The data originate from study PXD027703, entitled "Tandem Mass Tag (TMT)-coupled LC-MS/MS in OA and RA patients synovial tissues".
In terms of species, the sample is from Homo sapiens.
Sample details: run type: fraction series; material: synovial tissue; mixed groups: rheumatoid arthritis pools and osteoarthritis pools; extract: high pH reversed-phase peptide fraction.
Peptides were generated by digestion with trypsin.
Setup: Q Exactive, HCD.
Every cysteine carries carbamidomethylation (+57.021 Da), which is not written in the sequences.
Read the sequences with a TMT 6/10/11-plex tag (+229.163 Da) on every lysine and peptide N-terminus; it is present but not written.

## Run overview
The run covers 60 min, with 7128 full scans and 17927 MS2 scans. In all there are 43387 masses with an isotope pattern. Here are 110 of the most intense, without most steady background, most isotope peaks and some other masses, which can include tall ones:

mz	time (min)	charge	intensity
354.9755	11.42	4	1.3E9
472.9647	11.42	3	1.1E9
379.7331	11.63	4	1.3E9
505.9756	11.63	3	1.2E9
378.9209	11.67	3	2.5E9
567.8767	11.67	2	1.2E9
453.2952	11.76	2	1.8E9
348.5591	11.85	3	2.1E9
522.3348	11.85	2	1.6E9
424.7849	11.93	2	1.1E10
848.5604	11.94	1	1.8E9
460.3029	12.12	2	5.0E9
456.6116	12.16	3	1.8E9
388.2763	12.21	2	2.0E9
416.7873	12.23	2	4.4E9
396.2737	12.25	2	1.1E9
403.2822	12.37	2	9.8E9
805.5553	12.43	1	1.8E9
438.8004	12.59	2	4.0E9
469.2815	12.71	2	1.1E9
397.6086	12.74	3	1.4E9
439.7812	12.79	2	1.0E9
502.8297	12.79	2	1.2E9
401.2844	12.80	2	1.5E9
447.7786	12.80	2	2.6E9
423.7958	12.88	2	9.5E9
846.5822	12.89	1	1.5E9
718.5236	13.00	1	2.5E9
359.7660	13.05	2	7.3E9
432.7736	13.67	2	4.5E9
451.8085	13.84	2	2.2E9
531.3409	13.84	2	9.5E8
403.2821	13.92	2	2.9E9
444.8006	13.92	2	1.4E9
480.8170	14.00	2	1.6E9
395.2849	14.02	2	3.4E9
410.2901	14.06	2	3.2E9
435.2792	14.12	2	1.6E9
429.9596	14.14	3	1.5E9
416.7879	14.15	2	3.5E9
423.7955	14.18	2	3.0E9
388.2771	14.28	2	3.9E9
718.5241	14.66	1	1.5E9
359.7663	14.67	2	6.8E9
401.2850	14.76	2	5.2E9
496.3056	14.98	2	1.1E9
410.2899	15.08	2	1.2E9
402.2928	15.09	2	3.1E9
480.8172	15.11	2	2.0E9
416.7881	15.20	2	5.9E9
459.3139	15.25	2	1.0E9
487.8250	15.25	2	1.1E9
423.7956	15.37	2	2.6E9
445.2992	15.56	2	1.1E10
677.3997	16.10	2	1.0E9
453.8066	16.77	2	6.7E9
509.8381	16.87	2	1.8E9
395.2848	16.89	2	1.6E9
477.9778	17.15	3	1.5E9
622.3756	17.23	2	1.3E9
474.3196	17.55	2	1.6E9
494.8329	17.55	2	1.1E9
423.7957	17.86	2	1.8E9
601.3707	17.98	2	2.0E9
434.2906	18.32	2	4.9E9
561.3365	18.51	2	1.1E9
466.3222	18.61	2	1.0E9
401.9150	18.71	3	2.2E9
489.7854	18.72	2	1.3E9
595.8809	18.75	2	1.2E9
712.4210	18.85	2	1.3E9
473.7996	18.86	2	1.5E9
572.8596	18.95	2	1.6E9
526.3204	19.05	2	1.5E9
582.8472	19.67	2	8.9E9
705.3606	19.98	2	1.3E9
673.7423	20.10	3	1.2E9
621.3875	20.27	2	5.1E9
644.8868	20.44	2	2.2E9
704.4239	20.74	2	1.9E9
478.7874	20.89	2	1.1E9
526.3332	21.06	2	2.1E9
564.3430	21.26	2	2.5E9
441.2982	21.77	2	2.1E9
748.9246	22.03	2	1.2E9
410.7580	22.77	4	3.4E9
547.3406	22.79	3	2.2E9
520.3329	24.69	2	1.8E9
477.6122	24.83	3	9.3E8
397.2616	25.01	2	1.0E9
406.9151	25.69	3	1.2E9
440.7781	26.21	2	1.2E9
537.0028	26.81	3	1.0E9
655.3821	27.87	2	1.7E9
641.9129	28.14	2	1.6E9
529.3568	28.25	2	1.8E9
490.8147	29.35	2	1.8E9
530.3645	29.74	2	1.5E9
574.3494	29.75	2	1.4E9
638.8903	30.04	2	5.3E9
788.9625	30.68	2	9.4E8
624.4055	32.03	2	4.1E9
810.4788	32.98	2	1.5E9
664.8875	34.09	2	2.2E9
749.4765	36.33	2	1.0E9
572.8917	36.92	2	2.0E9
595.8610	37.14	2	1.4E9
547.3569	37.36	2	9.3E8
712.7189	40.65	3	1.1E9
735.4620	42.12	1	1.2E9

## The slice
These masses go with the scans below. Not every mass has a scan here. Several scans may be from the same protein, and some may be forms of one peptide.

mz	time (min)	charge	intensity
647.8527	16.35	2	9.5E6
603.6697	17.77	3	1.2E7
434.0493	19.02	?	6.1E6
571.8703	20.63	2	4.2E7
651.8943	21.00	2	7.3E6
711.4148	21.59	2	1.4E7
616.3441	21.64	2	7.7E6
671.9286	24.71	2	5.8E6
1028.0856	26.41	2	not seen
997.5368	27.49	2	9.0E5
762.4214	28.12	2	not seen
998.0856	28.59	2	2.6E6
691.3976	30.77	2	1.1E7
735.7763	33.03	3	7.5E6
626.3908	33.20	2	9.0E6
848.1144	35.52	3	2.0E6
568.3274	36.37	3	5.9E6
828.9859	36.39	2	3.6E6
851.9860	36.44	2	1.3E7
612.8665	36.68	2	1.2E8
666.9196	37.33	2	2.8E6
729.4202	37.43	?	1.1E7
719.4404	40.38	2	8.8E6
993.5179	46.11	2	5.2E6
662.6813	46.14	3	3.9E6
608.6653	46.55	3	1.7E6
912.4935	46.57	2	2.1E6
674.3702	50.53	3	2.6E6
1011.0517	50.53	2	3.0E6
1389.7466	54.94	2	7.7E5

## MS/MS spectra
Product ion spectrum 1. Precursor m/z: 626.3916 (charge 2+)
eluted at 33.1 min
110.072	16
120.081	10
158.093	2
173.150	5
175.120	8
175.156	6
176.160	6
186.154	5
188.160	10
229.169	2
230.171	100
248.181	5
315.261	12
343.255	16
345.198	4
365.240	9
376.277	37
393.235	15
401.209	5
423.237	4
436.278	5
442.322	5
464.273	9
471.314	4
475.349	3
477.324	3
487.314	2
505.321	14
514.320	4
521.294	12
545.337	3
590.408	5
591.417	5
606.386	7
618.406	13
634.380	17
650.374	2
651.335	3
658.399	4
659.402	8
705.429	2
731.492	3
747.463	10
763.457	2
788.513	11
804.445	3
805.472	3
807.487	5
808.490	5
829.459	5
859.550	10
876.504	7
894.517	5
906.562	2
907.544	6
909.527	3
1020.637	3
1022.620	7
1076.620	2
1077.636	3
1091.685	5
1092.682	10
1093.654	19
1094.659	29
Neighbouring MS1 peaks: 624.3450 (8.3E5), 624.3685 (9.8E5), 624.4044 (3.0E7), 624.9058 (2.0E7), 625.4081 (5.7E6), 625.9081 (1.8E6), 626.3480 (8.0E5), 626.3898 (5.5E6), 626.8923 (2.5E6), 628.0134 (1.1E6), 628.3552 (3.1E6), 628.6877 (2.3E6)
Leading candidate: YAGLLEK
Assignment confidence: very high, 99%
Identified fragments: {"230.171": "tag ion", "365.240": "a1", "376.277": "y1", "393.235": "b1", "436.278": "a2", "464.273": "b2", "487.314": "y2-H2O", "505.321": "y2", "521.294": "b3", "606.386": "a4", "618.406": "y3", "634.380": "b4", "731.492": "y4", "747.463": "b5", "788.513": "y5", "859.550": "y6", "876.504": "b6"}

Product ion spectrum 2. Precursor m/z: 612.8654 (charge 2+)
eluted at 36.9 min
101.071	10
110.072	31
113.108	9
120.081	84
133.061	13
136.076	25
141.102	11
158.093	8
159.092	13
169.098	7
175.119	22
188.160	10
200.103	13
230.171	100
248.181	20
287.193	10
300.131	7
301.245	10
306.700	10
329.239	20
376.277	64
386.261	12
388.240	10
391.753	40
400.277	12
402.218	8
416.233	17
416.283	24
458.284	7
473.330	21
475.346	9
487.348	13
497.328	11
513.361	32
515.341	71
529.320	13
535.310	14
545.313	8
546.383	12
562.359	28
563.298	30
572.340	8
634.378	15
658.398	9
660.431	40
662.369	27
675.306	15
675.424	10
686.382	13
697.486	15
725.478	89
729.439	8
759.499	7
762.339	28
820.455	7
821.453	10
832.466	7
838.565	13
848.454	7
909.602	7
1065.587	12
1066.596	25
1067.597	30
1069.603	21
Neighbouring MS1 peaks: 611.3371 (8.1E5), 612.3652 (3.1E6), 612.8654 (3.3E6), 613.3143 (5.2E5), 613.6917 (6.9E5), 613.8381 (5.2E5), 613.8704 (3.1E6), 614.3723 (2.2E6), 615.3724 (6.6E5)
Leading candidate: none found

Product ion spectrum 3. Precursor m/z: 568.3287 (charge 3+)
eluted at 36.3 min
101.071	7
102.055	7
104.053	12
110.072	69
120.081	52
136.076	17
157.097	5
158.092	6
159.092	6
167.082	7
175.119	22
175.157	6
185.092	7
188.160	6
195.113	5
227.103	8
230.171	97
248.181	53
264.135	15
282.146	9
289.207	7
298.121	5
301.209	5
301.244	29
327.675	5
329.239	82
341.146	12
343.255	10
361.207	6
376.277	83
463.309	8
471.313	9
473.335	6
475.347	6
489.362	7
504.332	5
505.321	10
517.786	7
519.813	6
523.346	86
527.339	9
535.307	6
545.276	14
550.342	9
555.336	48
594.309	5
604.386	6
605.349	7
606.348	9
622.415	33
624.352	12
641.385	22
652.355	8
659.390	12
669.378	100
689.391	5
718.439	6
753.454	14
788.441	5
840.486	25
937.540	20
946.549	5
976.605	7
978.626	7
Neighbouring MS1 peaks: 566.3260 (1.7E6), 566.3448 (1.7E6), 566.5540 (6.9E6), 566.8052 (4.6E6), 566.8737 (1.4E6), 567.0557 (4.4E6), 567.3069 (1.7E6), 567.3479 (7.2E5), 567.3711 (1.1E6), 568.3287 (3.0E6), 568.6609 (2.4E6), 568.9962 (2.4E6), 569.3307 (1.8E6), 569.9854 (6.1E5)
Leading candidate: VPENPPSMVFK
Assignment confidence: very high, 99%
Identified fragments: {"102.055": "Imm-E", "104.053": "Imm-M", "120.081": "Imm-F", "157.097": "internal-PS-CO", "167.082": "internal-PS-H2O", "185.092": "internal-PS", "195.113": "internal-PP", "227.103": "internal-PE", "230.171": "tag ion", "264.135": "internal-PPS-H2O", "282.146": "internal-PPS", "301.244": "a1", "329.239": "b1", "341.146": "internal-PEN", "376.277": "y1", "523.346": "y2", "527.339": "a3", "555.336": "b3", "622.415": "y3", "641.385": "a4", "652.355": "b4-NH3", "669.378": "b4", "753.454": "y4", "840.486": "y5", "937.540": "y6"}

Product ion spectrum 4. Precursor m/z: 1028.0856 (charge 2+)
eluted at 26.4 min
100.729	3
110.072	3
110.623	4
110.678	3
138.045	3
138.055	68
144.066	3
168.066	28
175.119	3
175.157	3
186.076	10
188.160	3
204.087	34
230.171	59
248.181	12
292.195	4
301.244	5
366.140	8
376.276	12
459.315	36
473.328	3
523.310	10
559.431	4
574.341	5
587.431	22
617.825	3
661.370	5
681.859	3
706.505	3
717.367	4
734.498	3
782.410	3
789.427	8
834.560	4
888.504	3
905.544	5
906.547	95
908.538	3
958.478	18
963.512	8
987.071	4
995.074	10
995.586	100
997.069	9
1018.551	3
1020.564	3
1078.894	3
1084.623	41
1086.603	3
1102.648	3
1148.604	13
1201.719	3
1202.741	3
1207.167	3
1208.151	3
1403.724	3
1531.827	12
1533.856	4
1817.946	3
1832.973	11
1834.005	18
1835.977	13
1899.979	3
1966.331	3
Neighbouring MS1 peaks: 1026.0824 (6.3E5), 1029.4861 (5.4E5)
Leading candidate: KFGDPVVQSDM[Oxidation]K as its M+1 isotope
Assignment confidence: very high, 99%
Identified fragments: {"230.171": "tag ion", "376.276": "y1", "459.315": "y2-CH4SO", "523.310": "y2", "559.431": "a1", "574.341": "y3-CH4SO", "587.431": "b1", "661.370": "y4-CH4SO", "706.505": "a2", "734.498": "b2", "789.427": "y5-CH4SO", "906.547": "b4", "995.586": "prec-CH4SO++", "1084.623": "y8-CH4SO", "1102.648": "b6", "1148.604": "y8", "1201.719": "b7", "1403.724": "y11-CH4SO", "1531.827": "b10"}

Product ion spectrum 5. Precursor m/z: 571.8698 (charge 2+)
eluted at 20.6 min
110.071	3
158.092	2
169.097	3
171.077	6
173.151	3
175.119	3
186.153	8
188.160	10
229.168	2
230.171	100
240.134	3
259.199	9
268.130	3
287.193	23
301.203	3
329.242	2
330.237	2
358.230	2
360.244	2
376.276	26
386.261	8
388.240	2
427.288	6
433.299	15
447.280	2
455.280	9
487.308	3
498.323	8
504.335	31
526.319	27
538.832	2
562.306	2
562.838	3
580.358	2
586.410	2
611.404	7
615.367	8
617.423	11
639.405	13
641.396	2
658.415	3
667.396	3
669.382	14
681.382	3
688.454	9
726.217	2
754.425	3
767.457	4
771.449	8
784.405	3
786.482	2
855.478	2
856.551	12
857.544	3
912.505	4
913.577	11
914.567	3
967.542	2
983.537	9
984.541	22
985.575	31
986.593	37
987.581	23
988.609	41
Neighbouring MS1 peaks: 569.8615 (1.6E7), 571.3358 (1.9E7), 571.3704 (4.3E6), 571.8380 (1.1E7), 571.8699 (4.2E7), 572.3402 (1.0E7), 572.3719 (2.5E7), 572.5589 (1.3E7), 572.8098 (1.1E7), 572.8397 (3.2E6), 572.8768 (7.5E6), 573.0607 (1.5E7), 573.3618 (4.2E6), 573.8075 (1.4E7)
Leading candidate: GPAAIQK
Assignment confidence: very high, 98%
Identified fragments: {"230.171": "tag ion", "240.134": "internal-PAA", "259.199": "a1", "287.193": "b1", "376.276": "y1", "427.288": "a3", "455.280": "b3", "487.308": "y2-NH3", "498.323": "a4", "504.335": "y2", "526.319": "b4", "617.423": "y3", "639.405": "b5", "688.454": "y4", "767.457": "b6", "856.551": "y6"}

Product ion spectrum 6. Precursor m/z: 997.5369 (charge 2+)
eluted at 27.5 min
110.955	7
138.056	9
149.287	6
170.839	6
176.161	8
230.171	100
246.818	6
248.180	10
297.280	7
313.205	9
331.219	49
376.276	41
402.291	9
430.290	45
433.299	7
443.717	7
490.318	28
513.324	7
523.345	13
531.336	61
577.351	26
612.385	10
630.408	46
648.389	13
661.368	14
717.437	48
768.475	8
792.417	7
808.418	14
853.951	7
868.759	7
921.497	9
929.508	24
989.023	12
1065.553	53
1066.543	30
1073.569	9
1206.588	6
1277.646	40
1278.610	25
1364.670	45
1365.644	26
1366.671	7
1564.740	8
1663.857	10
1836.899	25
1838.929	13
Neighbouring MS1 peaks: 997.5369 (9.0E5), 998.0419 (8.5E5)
Leading candidate: TVTVSPDGSLCASGGK
Assignment confidence: very high, 99%
Identified fragments: {"230.171": "tag ion", "331.219": "b1", "376.276": "y1", "402.291": "a2", "430.290": "b2", "433.299": "y2", "490.318": "y3", "513.324": "b3-H2O", "531.336": "b3", "577.351": "y4", "612.385": "b4-H2O", "630.408": "b4", "648.389": "y5", "717.437": "b5", "808.418": "y6", "921.497": "y7", "929.508": "b7", "989.023": "prec-NH3++", "1065.553": "y9", "1073.569": "b9", "1277.646": "y11", "1364.670": "y12", "1663.857": "y15"}

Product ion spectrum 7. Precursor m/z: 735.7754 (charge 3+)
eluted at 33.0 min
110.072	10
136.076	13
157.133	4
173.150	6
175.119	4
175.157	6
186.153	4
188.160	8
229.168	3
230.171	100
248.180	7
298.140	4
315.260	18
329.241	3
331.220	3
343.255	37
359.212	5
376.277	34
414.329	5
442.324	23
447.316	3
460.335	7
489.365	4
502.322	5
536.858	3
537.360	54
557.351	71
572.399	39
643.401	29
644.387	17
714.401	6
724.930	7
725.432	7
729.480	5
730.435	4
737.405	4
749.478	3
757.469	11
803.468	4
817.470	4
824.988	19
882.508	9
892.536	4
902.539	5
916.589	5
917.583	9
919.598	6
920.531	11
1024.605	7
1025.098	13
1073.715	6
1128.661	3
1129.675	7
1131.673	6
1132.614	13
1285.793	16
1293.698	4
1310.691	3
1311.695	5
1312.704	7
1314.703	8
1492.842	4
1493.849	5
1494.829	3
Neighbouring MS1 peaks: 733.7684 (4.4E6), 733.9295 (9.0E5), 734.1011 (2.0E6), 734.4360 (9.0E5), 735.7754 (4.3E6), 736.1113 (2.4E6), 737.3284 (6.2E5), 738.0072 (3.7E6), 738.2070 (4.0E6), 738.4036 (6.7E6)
Leading candidate: LVN[Deamidated]SLYPDGSKPVK
Assignment confidence: very high, 99%
Identified fragments: {"136.076": "Imm-Y", "230.171": "tag ion", "315.260": "a1", "343.255": "b1", "376.277": "y1", "414.329": "a2", "442.324": "b2", "502.322": "internal-GSK", "537.360": "y6++", "557.351": "b3", "572.399": "y3", "643.401": "y8++", "644.387": "b4", "714.401": "internal-PDGSK", "724.930": "y9++", "725.432": "y9++ 13C", "757.469": "b5", "817.470": "b11++", "824.988": "y11++", "882.508": "y12++", "892.536": "a6", "920.531": "b6", "1073.715": "y6", "1132.614": "b8", "1285.793": "y8"}

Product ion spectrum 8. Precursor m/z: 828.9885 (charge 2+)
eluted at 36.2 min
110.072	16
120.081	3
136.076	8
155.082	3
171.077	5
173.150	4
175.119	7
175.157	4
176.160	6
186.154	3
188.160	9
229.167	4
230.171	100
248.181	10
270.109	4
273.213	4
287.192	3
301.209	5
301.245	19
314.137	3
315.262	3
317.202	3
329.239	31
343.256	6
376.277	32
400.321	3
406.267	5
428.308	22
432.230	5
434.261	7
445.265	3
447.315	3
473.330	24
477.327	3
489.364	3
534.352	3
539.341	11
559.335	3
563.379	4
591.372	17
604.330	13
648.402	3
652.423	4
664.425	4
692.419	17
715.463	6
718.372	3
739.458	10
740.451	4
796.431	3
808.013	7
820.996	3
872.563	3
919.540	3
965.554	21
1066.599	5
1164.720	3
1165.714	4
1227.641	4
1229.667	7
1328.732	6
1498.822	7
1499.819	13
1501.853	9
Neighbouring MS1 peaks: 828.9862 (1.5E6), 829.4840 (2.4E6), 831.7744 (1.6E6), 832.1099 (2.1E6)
Leading candidate: VVYTPESLYK
Assignment confidence: very high, 99%
Identified fragments: {"136.076": "Imm-Y", "230.171": "tag ion", "301.245": "a1", "314.137": "internal-PES", "329.239": "b1", "376.277": "y1", "428.308": "b2", "539.341": "y2", "563.379": "a3", "591.372": "b3", "652.423": "y3", "664.425": "a4", "692.419": "b4", "739.458": "y4", "965.554": "y6", "1066.599": "y7", "1229.667": "y8", "1328.732": "y9"}

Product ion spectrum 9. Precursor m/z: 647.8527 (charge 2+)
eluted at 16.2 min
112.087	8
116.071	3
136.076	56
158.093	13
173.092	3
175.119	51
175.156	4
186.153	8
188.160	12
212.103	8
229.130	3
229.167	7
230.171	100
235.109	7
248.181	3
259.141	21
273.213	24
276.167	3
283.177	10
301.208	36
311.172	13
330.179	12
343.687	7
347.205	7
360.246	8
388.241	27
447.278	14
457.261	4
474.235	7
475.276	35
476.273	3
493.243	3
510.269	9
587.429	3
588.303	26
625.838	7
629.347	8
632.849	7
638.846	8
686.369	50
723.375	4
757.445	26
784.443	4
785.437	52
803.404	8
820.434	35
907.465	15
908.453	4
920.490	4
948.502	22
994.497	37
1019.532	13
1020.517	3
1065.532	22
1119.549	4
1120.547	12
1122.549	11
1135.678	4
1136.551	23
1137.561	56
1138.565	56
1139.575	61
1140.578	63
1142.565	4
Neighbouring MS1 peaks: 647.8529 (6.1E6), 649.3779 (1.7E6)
Leading candidate: none found

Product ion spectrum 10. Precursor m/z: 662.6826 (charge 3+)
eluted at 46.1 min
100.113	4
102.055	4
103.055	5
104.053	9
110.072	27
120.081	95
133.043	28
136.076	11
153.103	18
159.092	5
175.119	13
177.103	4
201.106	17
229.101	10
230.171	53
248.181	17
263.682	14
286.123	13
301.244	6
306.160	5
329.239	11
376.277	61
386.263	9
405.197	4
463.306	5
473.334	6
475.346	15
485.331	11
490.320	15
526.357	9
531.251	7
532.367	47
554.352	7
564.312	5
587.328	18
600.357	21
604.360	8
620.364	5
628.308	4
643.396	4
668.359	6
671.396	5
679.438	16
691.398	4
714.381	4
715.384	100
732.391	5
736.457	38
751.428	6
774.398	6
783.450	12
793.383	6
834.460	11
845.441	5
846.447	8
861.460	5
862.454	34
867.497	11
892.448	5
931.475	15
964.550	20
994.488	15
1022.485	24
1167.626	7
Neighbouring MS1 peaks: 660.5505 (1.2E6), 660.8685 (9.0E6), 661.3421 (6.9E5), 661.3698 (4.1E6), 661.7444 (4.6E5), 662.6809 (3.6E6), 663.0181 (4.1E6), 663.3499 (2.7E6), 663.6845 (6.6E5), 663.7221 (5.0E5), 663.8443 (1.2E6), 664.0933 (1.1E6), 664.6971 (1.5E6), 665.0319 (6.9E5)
Leading candidate: VGVN[Deamidated]DFCPMGFGVK
Assignment confidence: very high, 99%
Identified fragments: {"104.053": "Imm-M", "120.081": "Imm-F", "133.043": "Imm-C(cam)", "201.106": "internal-PM-CO", "229.101": "internal-PM", "230.171": "tag ion", "286.123": "internal-PMG", "301.244": "a1", "329.239": "b1", "376.277": "y1", "386.263": "b2", "475.346": "y2", "485.331": "b3", "532.367": "y3", "600.357": "b4", "679.438": "y4", "715.384": "b5", "736.457": "y5", "834.460": "a6", "862.454": "b6", "867.497": "y6", "964.550": "y7", "994.488": "a7", "1022.485": "b7"}

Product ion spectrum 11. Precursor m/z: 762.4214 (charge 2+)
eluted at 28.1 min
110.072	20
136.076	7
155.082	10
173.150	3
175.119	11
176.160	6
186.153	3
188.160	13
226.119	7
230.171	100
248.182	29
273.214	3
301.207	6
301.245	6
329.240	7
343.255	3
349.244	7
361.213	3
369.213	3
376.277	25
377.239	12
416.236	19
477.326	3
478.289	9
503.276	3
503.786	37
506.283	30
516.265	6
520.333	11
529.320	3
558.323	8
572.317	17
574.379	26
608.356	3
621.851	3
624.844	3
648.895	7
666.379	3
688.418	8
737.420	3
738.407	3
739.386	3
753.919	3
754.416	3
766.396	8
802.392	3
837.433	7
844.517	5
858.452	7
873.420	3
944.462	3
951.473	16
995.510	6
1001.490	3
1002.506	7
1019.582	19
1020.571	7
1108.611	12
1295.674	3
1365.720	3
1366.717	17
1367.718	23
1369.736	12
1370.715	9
Leading candidate: ADLHAVQGWAAR
Assignment confidence: high, 90%
Identified fragments: {"110.072": "Imm-H", "175.119": "y1", "230.171": "tag ion", "273.214": "a1", "301.207": "b1", "416.236": "b2", "503.276": "y4", "529.320": "b3", "666.379": "b4", "737.420": "b5", "858.452": "y8", "995.510": "y9", "1108.611": "y10"}

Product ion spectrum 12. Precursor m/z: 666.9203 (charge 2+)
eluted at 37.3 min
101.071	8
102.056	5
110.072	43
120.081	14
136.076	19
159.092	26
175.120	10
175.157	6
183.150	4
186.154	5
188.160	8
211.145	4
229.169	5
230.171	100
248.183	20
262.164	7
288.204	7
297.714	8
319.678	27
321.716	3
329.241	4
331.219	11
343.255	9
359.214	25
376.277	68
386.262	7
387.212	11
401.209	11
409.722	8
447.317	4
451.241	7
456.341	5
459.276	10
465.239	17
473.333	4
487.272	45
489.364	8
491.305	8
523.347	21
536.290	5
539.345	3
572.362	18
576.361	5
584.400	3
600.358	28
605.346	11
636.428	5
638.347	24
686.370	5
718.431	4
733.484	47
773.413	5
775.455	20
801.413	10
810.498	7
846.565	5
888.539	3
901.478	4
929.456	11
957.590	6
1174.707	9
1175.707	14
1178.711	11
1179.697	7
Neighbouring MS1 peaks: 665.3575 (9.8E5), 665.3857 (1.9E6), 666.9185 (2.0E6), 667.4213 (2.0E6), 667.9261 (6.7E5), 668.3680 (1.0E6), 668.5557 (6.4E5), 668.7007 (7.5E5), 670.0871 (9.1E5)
Leading candidate: EQLPIFK
Assignment confidence: very high, 99%
Identified fragments: {"101.071": "Imm-Q", "102.056": "Imm-E", "120.081": "Imm-F", "230.171": "tag ion", "331.219": "a1", "359.214": "b1", "376.277": "y1", "459.276": "a2", "487.272": "b2", "523.347": "y2", "572.362": "a3", "600.358": "b3", "636.428": "y3", "733.484": "y4", "810.498": "b5", "846.565": "y5", "957.590": "y6-NH3"}

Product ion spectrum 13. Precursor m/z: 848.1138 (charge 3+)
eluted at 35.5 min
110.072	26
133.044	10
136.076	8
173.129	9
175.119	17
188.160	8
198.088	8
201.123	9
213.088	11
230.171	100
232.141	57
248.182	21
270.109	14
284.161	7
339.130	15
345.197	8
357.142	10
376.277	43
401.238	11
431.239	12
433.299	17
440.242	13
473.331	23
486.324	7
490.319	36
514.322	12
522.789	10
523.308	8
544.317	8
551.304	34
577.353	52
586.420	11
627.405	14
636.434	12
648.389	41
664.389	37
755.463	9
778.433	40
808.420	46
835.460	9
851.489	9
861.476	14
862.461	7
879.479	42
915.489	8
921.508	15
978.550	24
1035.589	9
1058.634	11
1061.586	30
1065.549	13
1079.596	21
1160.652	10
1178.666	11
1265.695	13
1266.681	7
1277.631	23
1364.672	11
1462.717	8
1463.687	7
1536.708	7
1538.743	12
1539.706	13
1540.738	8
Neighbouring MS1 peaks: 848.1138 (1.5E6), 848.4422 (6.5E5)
Relative to scan 6, the neutral mass is about 548.26 Da heavier. Shared peaks include that scan's y2, y3, y4, y5, y6, y7, y11 and y12. Moved by the same mass: scan 6's b1 to 879.479 (b6 here), b2 to 978.550 (b7 here), b3 to 1079.596 (b8 here), b4 to 1178.666 (b9 here), b5 to 1265.695 (b10 here).
Leading candidate: TGYLNTVTVSPDGSLCASGGK
Assignment confidence: very high, 99%
Identified fragments: {"133.044": "Imm-C(cam)", "136.076": "Imm-Y", "173.129": "internal-TV-CO", "201.123": "internal-TV", "213.088": "internal-PD", "230.171": "tag ion", "270.109": "internal-PDG", "284.161": "internal-VSP", "357.142": "internal-SPDG", "376.277": "y1", "401.238": "internal-TVTV", "433.299": "y2", "490.319": "y3", "523.308": "a3", "551.304": "b3", "577.353": "y4", "648.389": "y5", "664.389": "b4", "778.433": "b5", "808.420": "y6", "851.489": "a6", "861.476": "b6-H2O", "862.461": "b6-NH3", "879.479": "b6", "921.508": "y7", "978.550": "b7", "1061.586": "b8-H2O", "1079.596": "b8", "1160.652": "b9-H2O", "1178.666": "b9", "1265.695": "b10", "1277.631": "y11", "1364.672": "y12"}

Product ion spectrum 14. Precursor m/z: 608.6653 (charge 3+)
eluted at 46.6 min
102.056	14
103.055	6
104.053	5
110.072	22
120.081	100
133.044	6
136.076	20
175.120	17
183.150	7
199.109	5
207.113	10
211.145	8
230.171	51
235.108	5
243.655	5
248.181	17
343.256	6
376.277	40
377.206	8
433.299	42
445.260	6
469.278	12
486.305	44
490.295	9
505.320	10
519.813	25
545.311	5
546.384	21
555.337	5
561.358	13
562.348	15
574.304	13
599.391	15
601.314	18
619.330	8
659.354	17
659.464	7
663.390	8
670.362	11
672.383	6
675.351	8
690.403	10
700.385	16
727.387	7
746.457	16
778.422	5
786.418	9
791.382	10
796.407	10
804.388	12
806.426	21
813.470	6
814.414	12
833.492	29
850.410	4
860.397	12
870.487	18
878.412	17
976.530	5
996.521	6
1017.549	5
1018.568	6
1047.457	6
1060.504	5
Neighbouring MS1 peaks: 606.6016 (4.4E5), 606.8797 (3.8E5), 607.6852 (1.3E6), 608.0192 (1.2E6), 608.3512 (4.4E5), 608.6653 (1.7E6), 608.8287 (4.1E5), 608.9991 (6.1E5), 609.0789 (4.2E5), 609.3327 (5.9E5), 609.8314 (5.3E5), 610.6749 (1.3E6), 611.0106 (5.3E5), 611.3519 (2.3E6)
Leading candidate: M[Oxidation]IEN[Deamidated]GSLSFLPTLR
Assignment confidence: high, 95%
Identified fragments: {"102.056": "Imm-E", "104.053": "Imm-M", "120.081": "Imm-F", "175.120": "y1", "230.171": "tag ion", "243.655": "y4++", "377.206": "b1", "469.278": "y4-NH3", "486.305": "y4", "490.295": "b2", "555.337": "b3-CH4SO", "599.391": "y5", "601.314": "b3-H2O", "619.330": "b3", "670.362": "b4-CH4SO", "727.387": "b5-CH4SO", "746.457": "y6", "791.382": "b5", "814.414": "b6-CH4SO", "833.492": "y7", "860.397": "b6-H2O", "878.412": "b6", "1060.504": "b8-H2O"}

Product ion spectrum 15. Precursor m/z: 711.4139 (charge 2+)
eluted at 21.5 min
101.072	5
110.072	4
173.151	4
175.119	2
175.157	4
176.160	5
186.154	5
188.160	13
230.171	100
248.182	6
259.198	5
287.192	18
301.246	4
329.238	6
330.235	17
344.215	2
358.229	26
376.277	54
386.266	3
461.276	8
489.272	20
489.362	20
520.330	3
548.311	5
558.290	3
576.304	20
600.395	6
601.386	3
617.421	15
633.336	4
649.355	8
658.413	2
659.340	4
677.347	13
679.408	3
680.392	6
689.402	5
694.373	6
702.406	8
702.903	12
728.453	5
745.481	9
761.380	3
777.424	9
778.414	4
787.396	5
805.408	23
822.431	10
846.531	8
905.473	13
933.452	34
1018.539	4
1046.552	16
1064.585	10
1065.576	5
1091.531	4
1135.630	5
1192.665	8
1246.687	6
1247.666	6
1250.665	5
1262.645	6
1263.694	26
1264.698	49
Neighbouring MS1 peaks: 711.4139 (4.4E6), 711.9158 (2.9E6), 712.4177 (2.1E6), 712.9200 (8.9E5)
Leading candidate: GAMSTQQIK
Assignment confidence: very high, 99%
Identified fragments: {"101.072": "Imm-Q", "230.171": "tag ion", "259.198": "a1", "287.192": "b1", "330.235": "a2", "358.229": "b2", "376.277": "y1", "461.276": "a3", "489.272": "b3", "489.362": "y2", "548.311": "a4", "558.290": "b4-H2O", "576.304": "b4", "600.395": "y3-NH3", "617.421": "y3", "649.355": "a5", "659.340": "b5-H2O", "677.347": "b5", "702.406": "prec-H2O++", "702.903": "prec-NH3++", "728.453": "y4-NH3", "745.481": "y4", "787.396": "b6-H2O", "805.408": "b6", "846.531": "y5", "905.473": "a7", "933.452": "b7", "1046.552": "b8", "1064.585": "y7", "1135.630": "y8"}

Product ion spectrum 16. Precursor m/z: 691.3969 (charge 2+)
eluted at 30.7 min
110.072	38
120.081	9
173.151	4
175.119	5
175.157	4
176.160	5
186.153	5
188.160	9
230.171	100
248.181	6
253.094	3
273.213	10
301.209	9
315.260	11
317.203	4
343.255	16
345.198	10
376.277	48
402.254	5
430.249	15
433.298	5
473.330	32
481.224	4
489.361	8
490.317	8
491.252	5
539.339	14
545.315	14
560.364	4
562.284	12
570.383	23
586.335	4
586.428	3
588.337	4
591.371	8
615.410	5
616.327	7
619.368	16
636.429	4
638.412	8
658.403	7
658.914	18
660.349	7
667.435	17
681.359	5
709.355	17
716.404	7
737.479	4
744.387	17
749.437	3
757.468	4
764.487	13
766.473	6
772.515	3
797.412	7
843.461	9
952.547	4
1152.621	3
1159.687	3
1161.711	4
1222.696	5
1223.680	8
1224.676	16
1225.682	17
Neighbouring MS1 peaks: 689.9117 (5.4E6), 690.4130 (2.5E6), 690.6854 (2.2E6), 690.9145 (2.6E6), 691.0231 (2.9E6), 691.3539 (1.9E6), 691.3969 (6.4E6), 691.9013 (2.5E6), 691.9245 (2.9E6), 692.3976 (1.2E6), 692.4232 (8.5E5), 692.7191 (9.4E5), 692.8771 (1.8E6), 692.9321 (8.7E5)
Leading candidate: AEWQVYK
Assignment confidence: very high, 99%
Identified fragments: {"230.171": "tag ion", "273.213": "a1", "301.209": "b1", "376.277": "y1", "402.254": "a2", "430.249": "b2", "539.339": "y2", "588.337": "a3", "616.327": "b3", "638.412": "y3", "744.387": "b4", "749.437": "y4-NH3", "766.473": "y4", "843.461": "b5", "952.547": "y5"}
Probably mixed in: IFEPPPPK (2+, m/z 691.93): y2 473.330, y3 570.383, b3 619.368, y4 667.435, y5 764.487

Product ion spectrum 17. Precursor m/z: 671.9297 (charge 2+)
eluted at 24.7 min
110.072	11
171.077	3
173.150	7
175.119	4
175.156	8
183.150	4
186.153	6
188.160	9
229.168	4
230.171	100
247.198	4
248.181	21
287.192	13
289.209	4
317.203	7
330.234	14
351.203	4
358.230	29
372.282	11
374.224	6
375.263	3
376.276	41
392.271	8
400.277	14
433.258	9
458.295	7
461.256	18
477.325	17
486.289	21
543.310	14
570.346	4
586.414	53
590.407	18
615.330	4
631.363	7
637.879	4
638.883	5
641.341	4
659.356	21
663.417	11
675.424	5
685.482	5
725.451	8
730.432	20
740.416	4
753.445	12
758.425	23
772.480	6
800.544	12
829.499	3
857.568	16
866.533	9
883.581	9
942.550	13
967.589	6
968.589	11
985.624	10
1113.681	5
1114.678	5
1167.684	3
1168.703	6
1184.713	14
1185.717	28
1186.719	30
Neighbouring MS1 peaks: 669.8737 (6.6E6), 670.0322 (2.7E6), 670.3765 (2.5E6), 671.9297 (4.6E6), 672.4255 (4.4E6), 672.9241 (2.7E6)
Leading candidate: QQGPILTK
Assignment confidence: very high, 99%
Identified fragments: {"230.171": "tag ion", "330.234": "a1", "358.230": "b1", "376.276": "y1", "458.295": "a2", "477.325": "y2", "486.289": "b2", "543.310": "b3", "590.407": "y3", "663.417": "prec-NH3++", "685.482": "y4-H2O", "725.451": "a5", "753.445": "b5", "800.544": "y5", "857.568": "y6", "866.533": "b6", "985.624": "y7"}

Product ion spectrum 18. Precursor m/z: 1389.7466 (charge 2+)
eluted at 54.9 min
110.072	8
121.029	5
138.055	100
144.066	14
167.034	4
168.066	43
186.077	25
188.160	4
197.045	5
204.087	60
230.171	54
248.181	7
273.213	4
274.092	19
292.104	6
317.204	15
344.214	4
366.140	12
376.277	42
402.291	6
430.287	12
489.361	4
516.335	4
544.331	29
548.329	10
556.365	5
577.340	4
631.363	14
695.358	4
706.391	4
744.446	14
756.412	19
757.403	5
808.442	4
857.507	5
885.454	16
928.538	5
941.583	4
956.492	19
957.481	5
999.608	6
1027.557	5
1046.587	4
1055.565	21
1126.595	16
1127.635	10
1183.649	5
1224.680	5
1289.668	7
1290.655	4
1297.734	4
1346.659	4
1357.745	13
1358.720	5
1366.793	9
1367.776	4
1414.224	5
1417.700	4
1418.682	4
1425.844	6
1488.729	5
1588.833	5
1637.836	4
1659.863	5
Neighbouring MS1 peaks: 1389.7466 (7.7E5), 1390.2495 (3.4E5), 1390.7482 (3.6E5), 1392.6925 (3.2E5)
Leading candidate: SINPDEAVAYGAAVQAAILM[Oxidation]GDK
Assignment confidence: very high, 99%
Identified fragments: {"230.171": "tag ion", "317.204": "b1", "376.277": "y1", "402.291": "a2", "430.287": "b2", "516.335": "a3", "544.331": "b3", "548.329": "y3", "631.363": "y4-CH4SO", "695.358": "y4", "744.446": "y5-CH4SO", "756.412": "b5", "808.442": "y5", "885.454": "b6", "956.492": "b7", "999.608": "y8-CH4SO", "1046.587": "y8-NH3", "1055.565": "b8", "1126.595": "b9", "1289.668": "b10", "1346.659": "b11", "1357.745": "prec-CH4SO++", "1417.700": "b12", "1488.729": "b13"}

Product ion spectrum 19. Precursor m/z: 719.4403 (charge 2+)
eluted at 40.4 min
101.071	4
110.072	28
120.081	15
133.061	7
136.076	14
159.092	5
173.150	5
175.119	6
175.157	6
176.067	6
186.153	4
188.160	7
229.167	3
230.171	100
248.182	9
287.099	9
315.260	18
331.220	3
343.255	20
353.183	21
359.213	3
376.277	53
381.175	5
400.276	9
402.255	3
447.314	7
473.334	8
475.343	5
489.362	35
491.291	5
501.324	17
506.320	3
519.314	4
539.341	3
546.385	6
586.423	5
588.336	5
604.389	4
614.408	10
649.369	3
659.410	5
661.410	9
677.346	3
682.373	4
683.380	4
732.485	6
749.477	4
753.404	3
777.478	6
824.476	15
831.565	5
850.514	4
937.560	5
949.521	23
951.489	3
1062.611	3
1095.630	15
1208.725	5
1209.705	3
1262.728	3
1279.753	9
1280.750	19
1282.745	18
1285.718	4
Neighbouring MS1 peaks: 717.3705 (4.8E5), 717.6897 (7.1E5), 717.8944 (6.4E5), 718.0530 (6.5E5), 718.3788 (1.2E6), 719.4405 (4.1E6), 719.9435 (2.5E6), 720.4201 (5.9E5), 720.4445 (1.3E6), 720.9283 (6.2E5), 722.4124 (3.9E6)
Leading candidate: IGTIYGDLK
Assignment confidence: very high, 99%
Identified fragments: {"136.076": "Imm-Y", "230.171": "tag ion", "315.260": "a1", "343.255": "b1", "376.277": "y1", "400.276": "b2", "473.334": "a3", "489.362": "y2", "501.324": "b3", "604.389": "y3", "614.408": "b4", "661.410": "y4", "749.477": "a5", "777.478": "b5", "824.476": "y5", "937.560": "y6", "949.521": "b7", "1062.611": "b8", "1095.630": "y8"}

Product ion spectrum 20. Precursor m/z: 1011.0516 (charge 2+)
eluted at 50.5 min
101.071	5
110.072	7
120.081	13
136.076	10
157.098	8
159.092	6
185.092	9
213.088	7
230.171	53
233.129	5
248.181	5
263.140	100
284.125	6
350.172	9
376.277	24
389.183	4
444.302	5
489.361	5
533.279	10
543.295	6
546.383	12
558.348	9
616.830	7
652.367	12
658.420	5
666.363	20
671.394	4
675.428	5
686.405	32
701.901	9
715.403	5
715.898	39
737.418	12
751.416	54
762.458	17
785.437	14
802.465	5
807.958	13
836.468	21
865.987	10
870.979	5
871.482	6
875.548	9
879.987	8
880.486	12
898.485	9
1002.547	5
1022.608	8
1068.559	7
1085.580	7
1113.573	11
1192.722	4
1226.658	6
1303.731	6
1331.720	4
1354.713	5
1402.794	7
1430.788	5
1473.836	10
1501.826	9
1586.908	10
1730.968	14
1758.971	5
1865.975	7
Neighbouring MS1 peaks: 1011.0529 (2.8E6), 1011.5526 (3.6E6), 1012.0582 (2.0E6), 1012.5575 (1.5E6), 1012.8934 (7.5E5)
Leading candidate: SSELRPGEFVVAIGSPF
Assignment confidence: very high, 99%
Identified fragments: {"120.081": "Imm-F", "157.098": "internal-SP-CO", "185.092": "internal-SP", "230.171": "tag ion", "263.140": "y2", "284.125": "internal-PGE", "350.172": "y3", "389.183": "y4-H2O", "533.279": "b3", "543.295": "b8++", "616.830": "b9++", "666.363": "b10++", "715.898": "b11++", "751.416": "b12++", "785.437": "b5-NH3", "802.465": "b5", "807.958": "b13++", "836.468": "b14++", "870.979": "b15-H2O++", "871.482": "b15-H2O++ 13C", "879.987": "b15++", "880.486": "b15++ 13C", "1002.547": "prec-NH3++", "1068.559": "b8-NH3", "1085.580": "b8", "1303.731": "a10", "1331.720": "b10", "1402.794": "a11", "1430.788": "b11", "1473.836": "a12", "1501.826": "b12", "1730.968": "a15", "1758.971": "b15"}

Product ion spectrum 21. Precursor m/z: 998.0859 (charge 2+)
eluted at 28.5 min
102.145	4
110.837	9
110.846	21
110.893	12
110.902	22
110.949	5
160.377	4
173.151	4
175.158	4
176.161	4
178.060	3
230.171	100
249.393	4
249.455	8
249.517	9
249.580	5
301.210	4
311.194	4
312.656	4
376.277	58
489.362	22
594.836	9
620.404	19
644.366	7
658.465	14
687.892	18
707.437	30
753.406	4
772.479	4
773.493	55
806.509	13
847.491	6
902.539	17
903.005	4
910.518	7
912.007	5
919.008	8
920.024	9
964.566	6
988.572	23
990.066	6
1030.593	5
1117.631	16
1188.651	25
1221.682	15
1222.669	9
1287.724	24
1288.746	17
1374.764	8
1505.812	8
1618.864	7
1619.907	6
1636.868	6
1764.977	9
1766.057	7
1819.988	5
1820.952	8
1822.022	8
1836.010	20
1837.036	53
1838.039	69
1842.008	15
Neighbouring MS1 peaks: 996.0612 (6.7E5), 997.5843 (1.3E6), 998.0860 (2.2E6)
Leading candidate: AKDEQSAVSMLK as its M+1 isotope
Assignment confidence: very high, 99%
Identified fragments: {"230.171": "tag ion", "301.210": "b1", "376.277": "y1", "489.362": "y2", "594.836": "b7++", "620.404": "y3", "644.366": "b8++", "658.465": "b2", "687.892": "b9++", "707.437": "y4", "753.406": "b10++", "773.493": "b3", "806.509": "y5", "847.491": "y11++", "902.539": "b4", "964.566": "y7", "988.572": "prec-H2O++", "1030.593": "b5", "1117.631": "b6", "1188.651": "b7", "1221.682": "y9", "1287.724": "b8", "1374.764": "b9", "1505.812": "b10", "1618.864": "b11"}

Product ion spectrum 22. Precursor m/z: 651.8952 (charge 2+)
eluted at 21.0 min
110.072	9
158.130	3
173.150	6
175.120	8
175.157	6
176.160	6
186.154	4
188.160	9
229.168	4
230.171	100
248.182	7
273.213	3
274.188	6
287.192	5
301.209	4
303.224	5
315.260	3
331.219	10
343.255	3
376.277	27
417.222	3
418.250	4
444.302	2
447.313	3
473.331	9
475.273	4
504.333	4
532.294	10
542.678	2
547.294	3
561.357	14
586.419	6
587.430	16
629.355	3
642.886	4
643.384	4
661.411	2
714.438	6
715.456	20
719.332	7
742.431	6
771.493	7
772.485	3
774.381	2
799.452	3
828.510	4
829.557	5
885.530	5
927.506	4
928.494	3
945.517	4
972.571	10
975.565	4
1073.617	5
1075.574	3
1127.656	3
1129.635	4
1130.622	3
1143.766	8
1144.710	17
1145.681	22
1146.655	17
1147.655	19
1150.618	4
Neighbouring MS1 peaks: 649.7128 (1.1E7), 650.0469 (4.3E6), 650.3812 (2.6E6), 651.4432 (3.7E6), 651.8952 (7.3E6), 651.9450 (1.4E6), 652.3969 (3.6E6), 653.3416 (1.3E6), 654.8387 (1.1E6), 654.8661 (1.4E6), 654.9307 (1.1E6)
Leading candidate: TSGGPLGQK
Assignment confidence: very high, 99%
Identified fragments: {"230.171": "tag ion", "303.224": "a1", "331.219": "b1", "376.277": "y1", "418.250": "b2", "475.273": "b3", "504.333": "y2", "532.294": "b4", "561.357": "y3", "629.355": "b5", "642.886": "prec-H2O++", "643.384": "prec-NH3++", "714.438": "a6", "742.431": "b6", "771.493": "y5", "799.452": "b7", "828.510": "y6", "885.530": "y7", "927.506": "b8", "972.571": "y8"}

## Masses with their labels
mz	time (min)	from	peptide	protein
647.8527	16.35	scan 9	unassigned	-
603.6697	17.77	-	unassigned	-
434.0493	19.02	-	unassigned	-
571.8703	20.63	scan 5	GPAAIQK	KRT9 (or a close relative), a contaminant
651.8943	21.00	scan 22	TSGGPLGQK	PAFAH1B1
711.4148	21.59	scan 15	GAMSTQQIK	AARS1
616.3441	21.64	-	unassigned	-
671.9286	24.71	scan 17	QQGPILTK	a variant or close relative of ILF3
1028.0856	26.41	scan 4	KFGDPVVQSDM[Oxidation]K as its M+1 isotope	HSPA1A
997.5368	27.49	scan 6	TVTVSPDGSLCASGGK	RACK1
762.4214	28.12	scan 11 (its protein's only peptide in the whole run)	ADLHAVQGWAAR	PTX3 (rests on one peptide)
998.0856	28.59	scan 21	AKDEQSAVSMLK as its M+1 isotope	SPTBN1
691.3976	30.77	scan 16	AEWQVYK	TFAM
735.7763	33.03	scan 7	LVN[Deamidated]SLYPDGSKPVK	TAGLN
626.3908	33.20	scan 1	YAGLLEK	PAFAH1B1
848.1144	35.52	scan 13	TGYLNTVTVSPDGSLCASGGK	RACK1
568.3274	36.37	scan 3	VPENPPSMVFK	TAGLN
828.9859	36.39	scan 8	VVYTPESLYK	SLFN5
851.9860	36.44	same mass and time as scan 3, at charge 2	VPENPPSMVFK	TAGLN
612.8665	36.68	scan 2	unassigned	-
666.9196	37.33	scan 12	EQLPIFK	TFAM
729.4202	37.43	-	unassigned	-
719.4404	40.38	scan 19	IGTIYGDLK	AARS1
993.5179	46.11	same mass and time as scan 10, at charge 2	VGVN[Deamidated]DFCPMGFGVK	BGN
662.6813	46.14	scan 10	VGVN[Deamidated]DFCPMGFGVK	BGN
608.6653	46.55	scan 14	M[Oxidation]IEN[Deamidated]GSLSFLPTLR	BGN
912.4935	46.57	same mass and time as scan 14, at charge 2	M[Oxidation]IEN[Deamidated]GSLSFLPTLR	BGN
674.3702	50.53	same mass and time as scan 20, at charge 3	SSELRPGEFVVAIGSPF	HTRA1
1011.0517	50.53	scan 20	SSELRPGEFVVAIGSPF	HTRA1
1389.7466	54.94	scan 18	SINPDEAVAYGAAVQAAILM[Oxidation]GDK	HSPA1A (or a close relative)

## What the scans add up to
- Scans 1 and 22: 2 peptides of Platelet-activating factor acetylhydrolase IB subunit beta (PAFAH1B1, P43034). These scans cover residues 47-53 and 80-88 of its 410 residues.
- Scans 3 and 7: 2 peptides of Transgelin (TAGLN, Q01995). These scans cover residues 65-89 of its 201 residues.
- Scans 4 and 18: 2 peptides of Heat shock 70 kDa protein 1A (HSPA1A, P0DMV8). These scans cover residues 77-88 and 362-384 of its 641 residues. 1 of the peptides could also come from a close relative.
- Scans 6 and 13: 2 peptides of Small ribosomal subunit protein RACK1 (RACK1, P63244). These scans cover residues 192-212 of its 317 residues.
- Scans 10 and 14: 2 peptides of Biglycan (BGN, P21810). These scans cover residues 267-280 and 315-328 of its 368 residues.
- Scans 12 and 16: 2 peptides of Transcription factor A, mitochondrial (TFAM, Q00059). These scans cover residues 63-69 and 105-111 of its 246 residues.
- Scans 15 and 19: 2 peptides of Alanine--tRNA ligase, cytoplasmic (AARS1, P49588). These scans cover residues 576-584 and 642-650 of its 968 residues.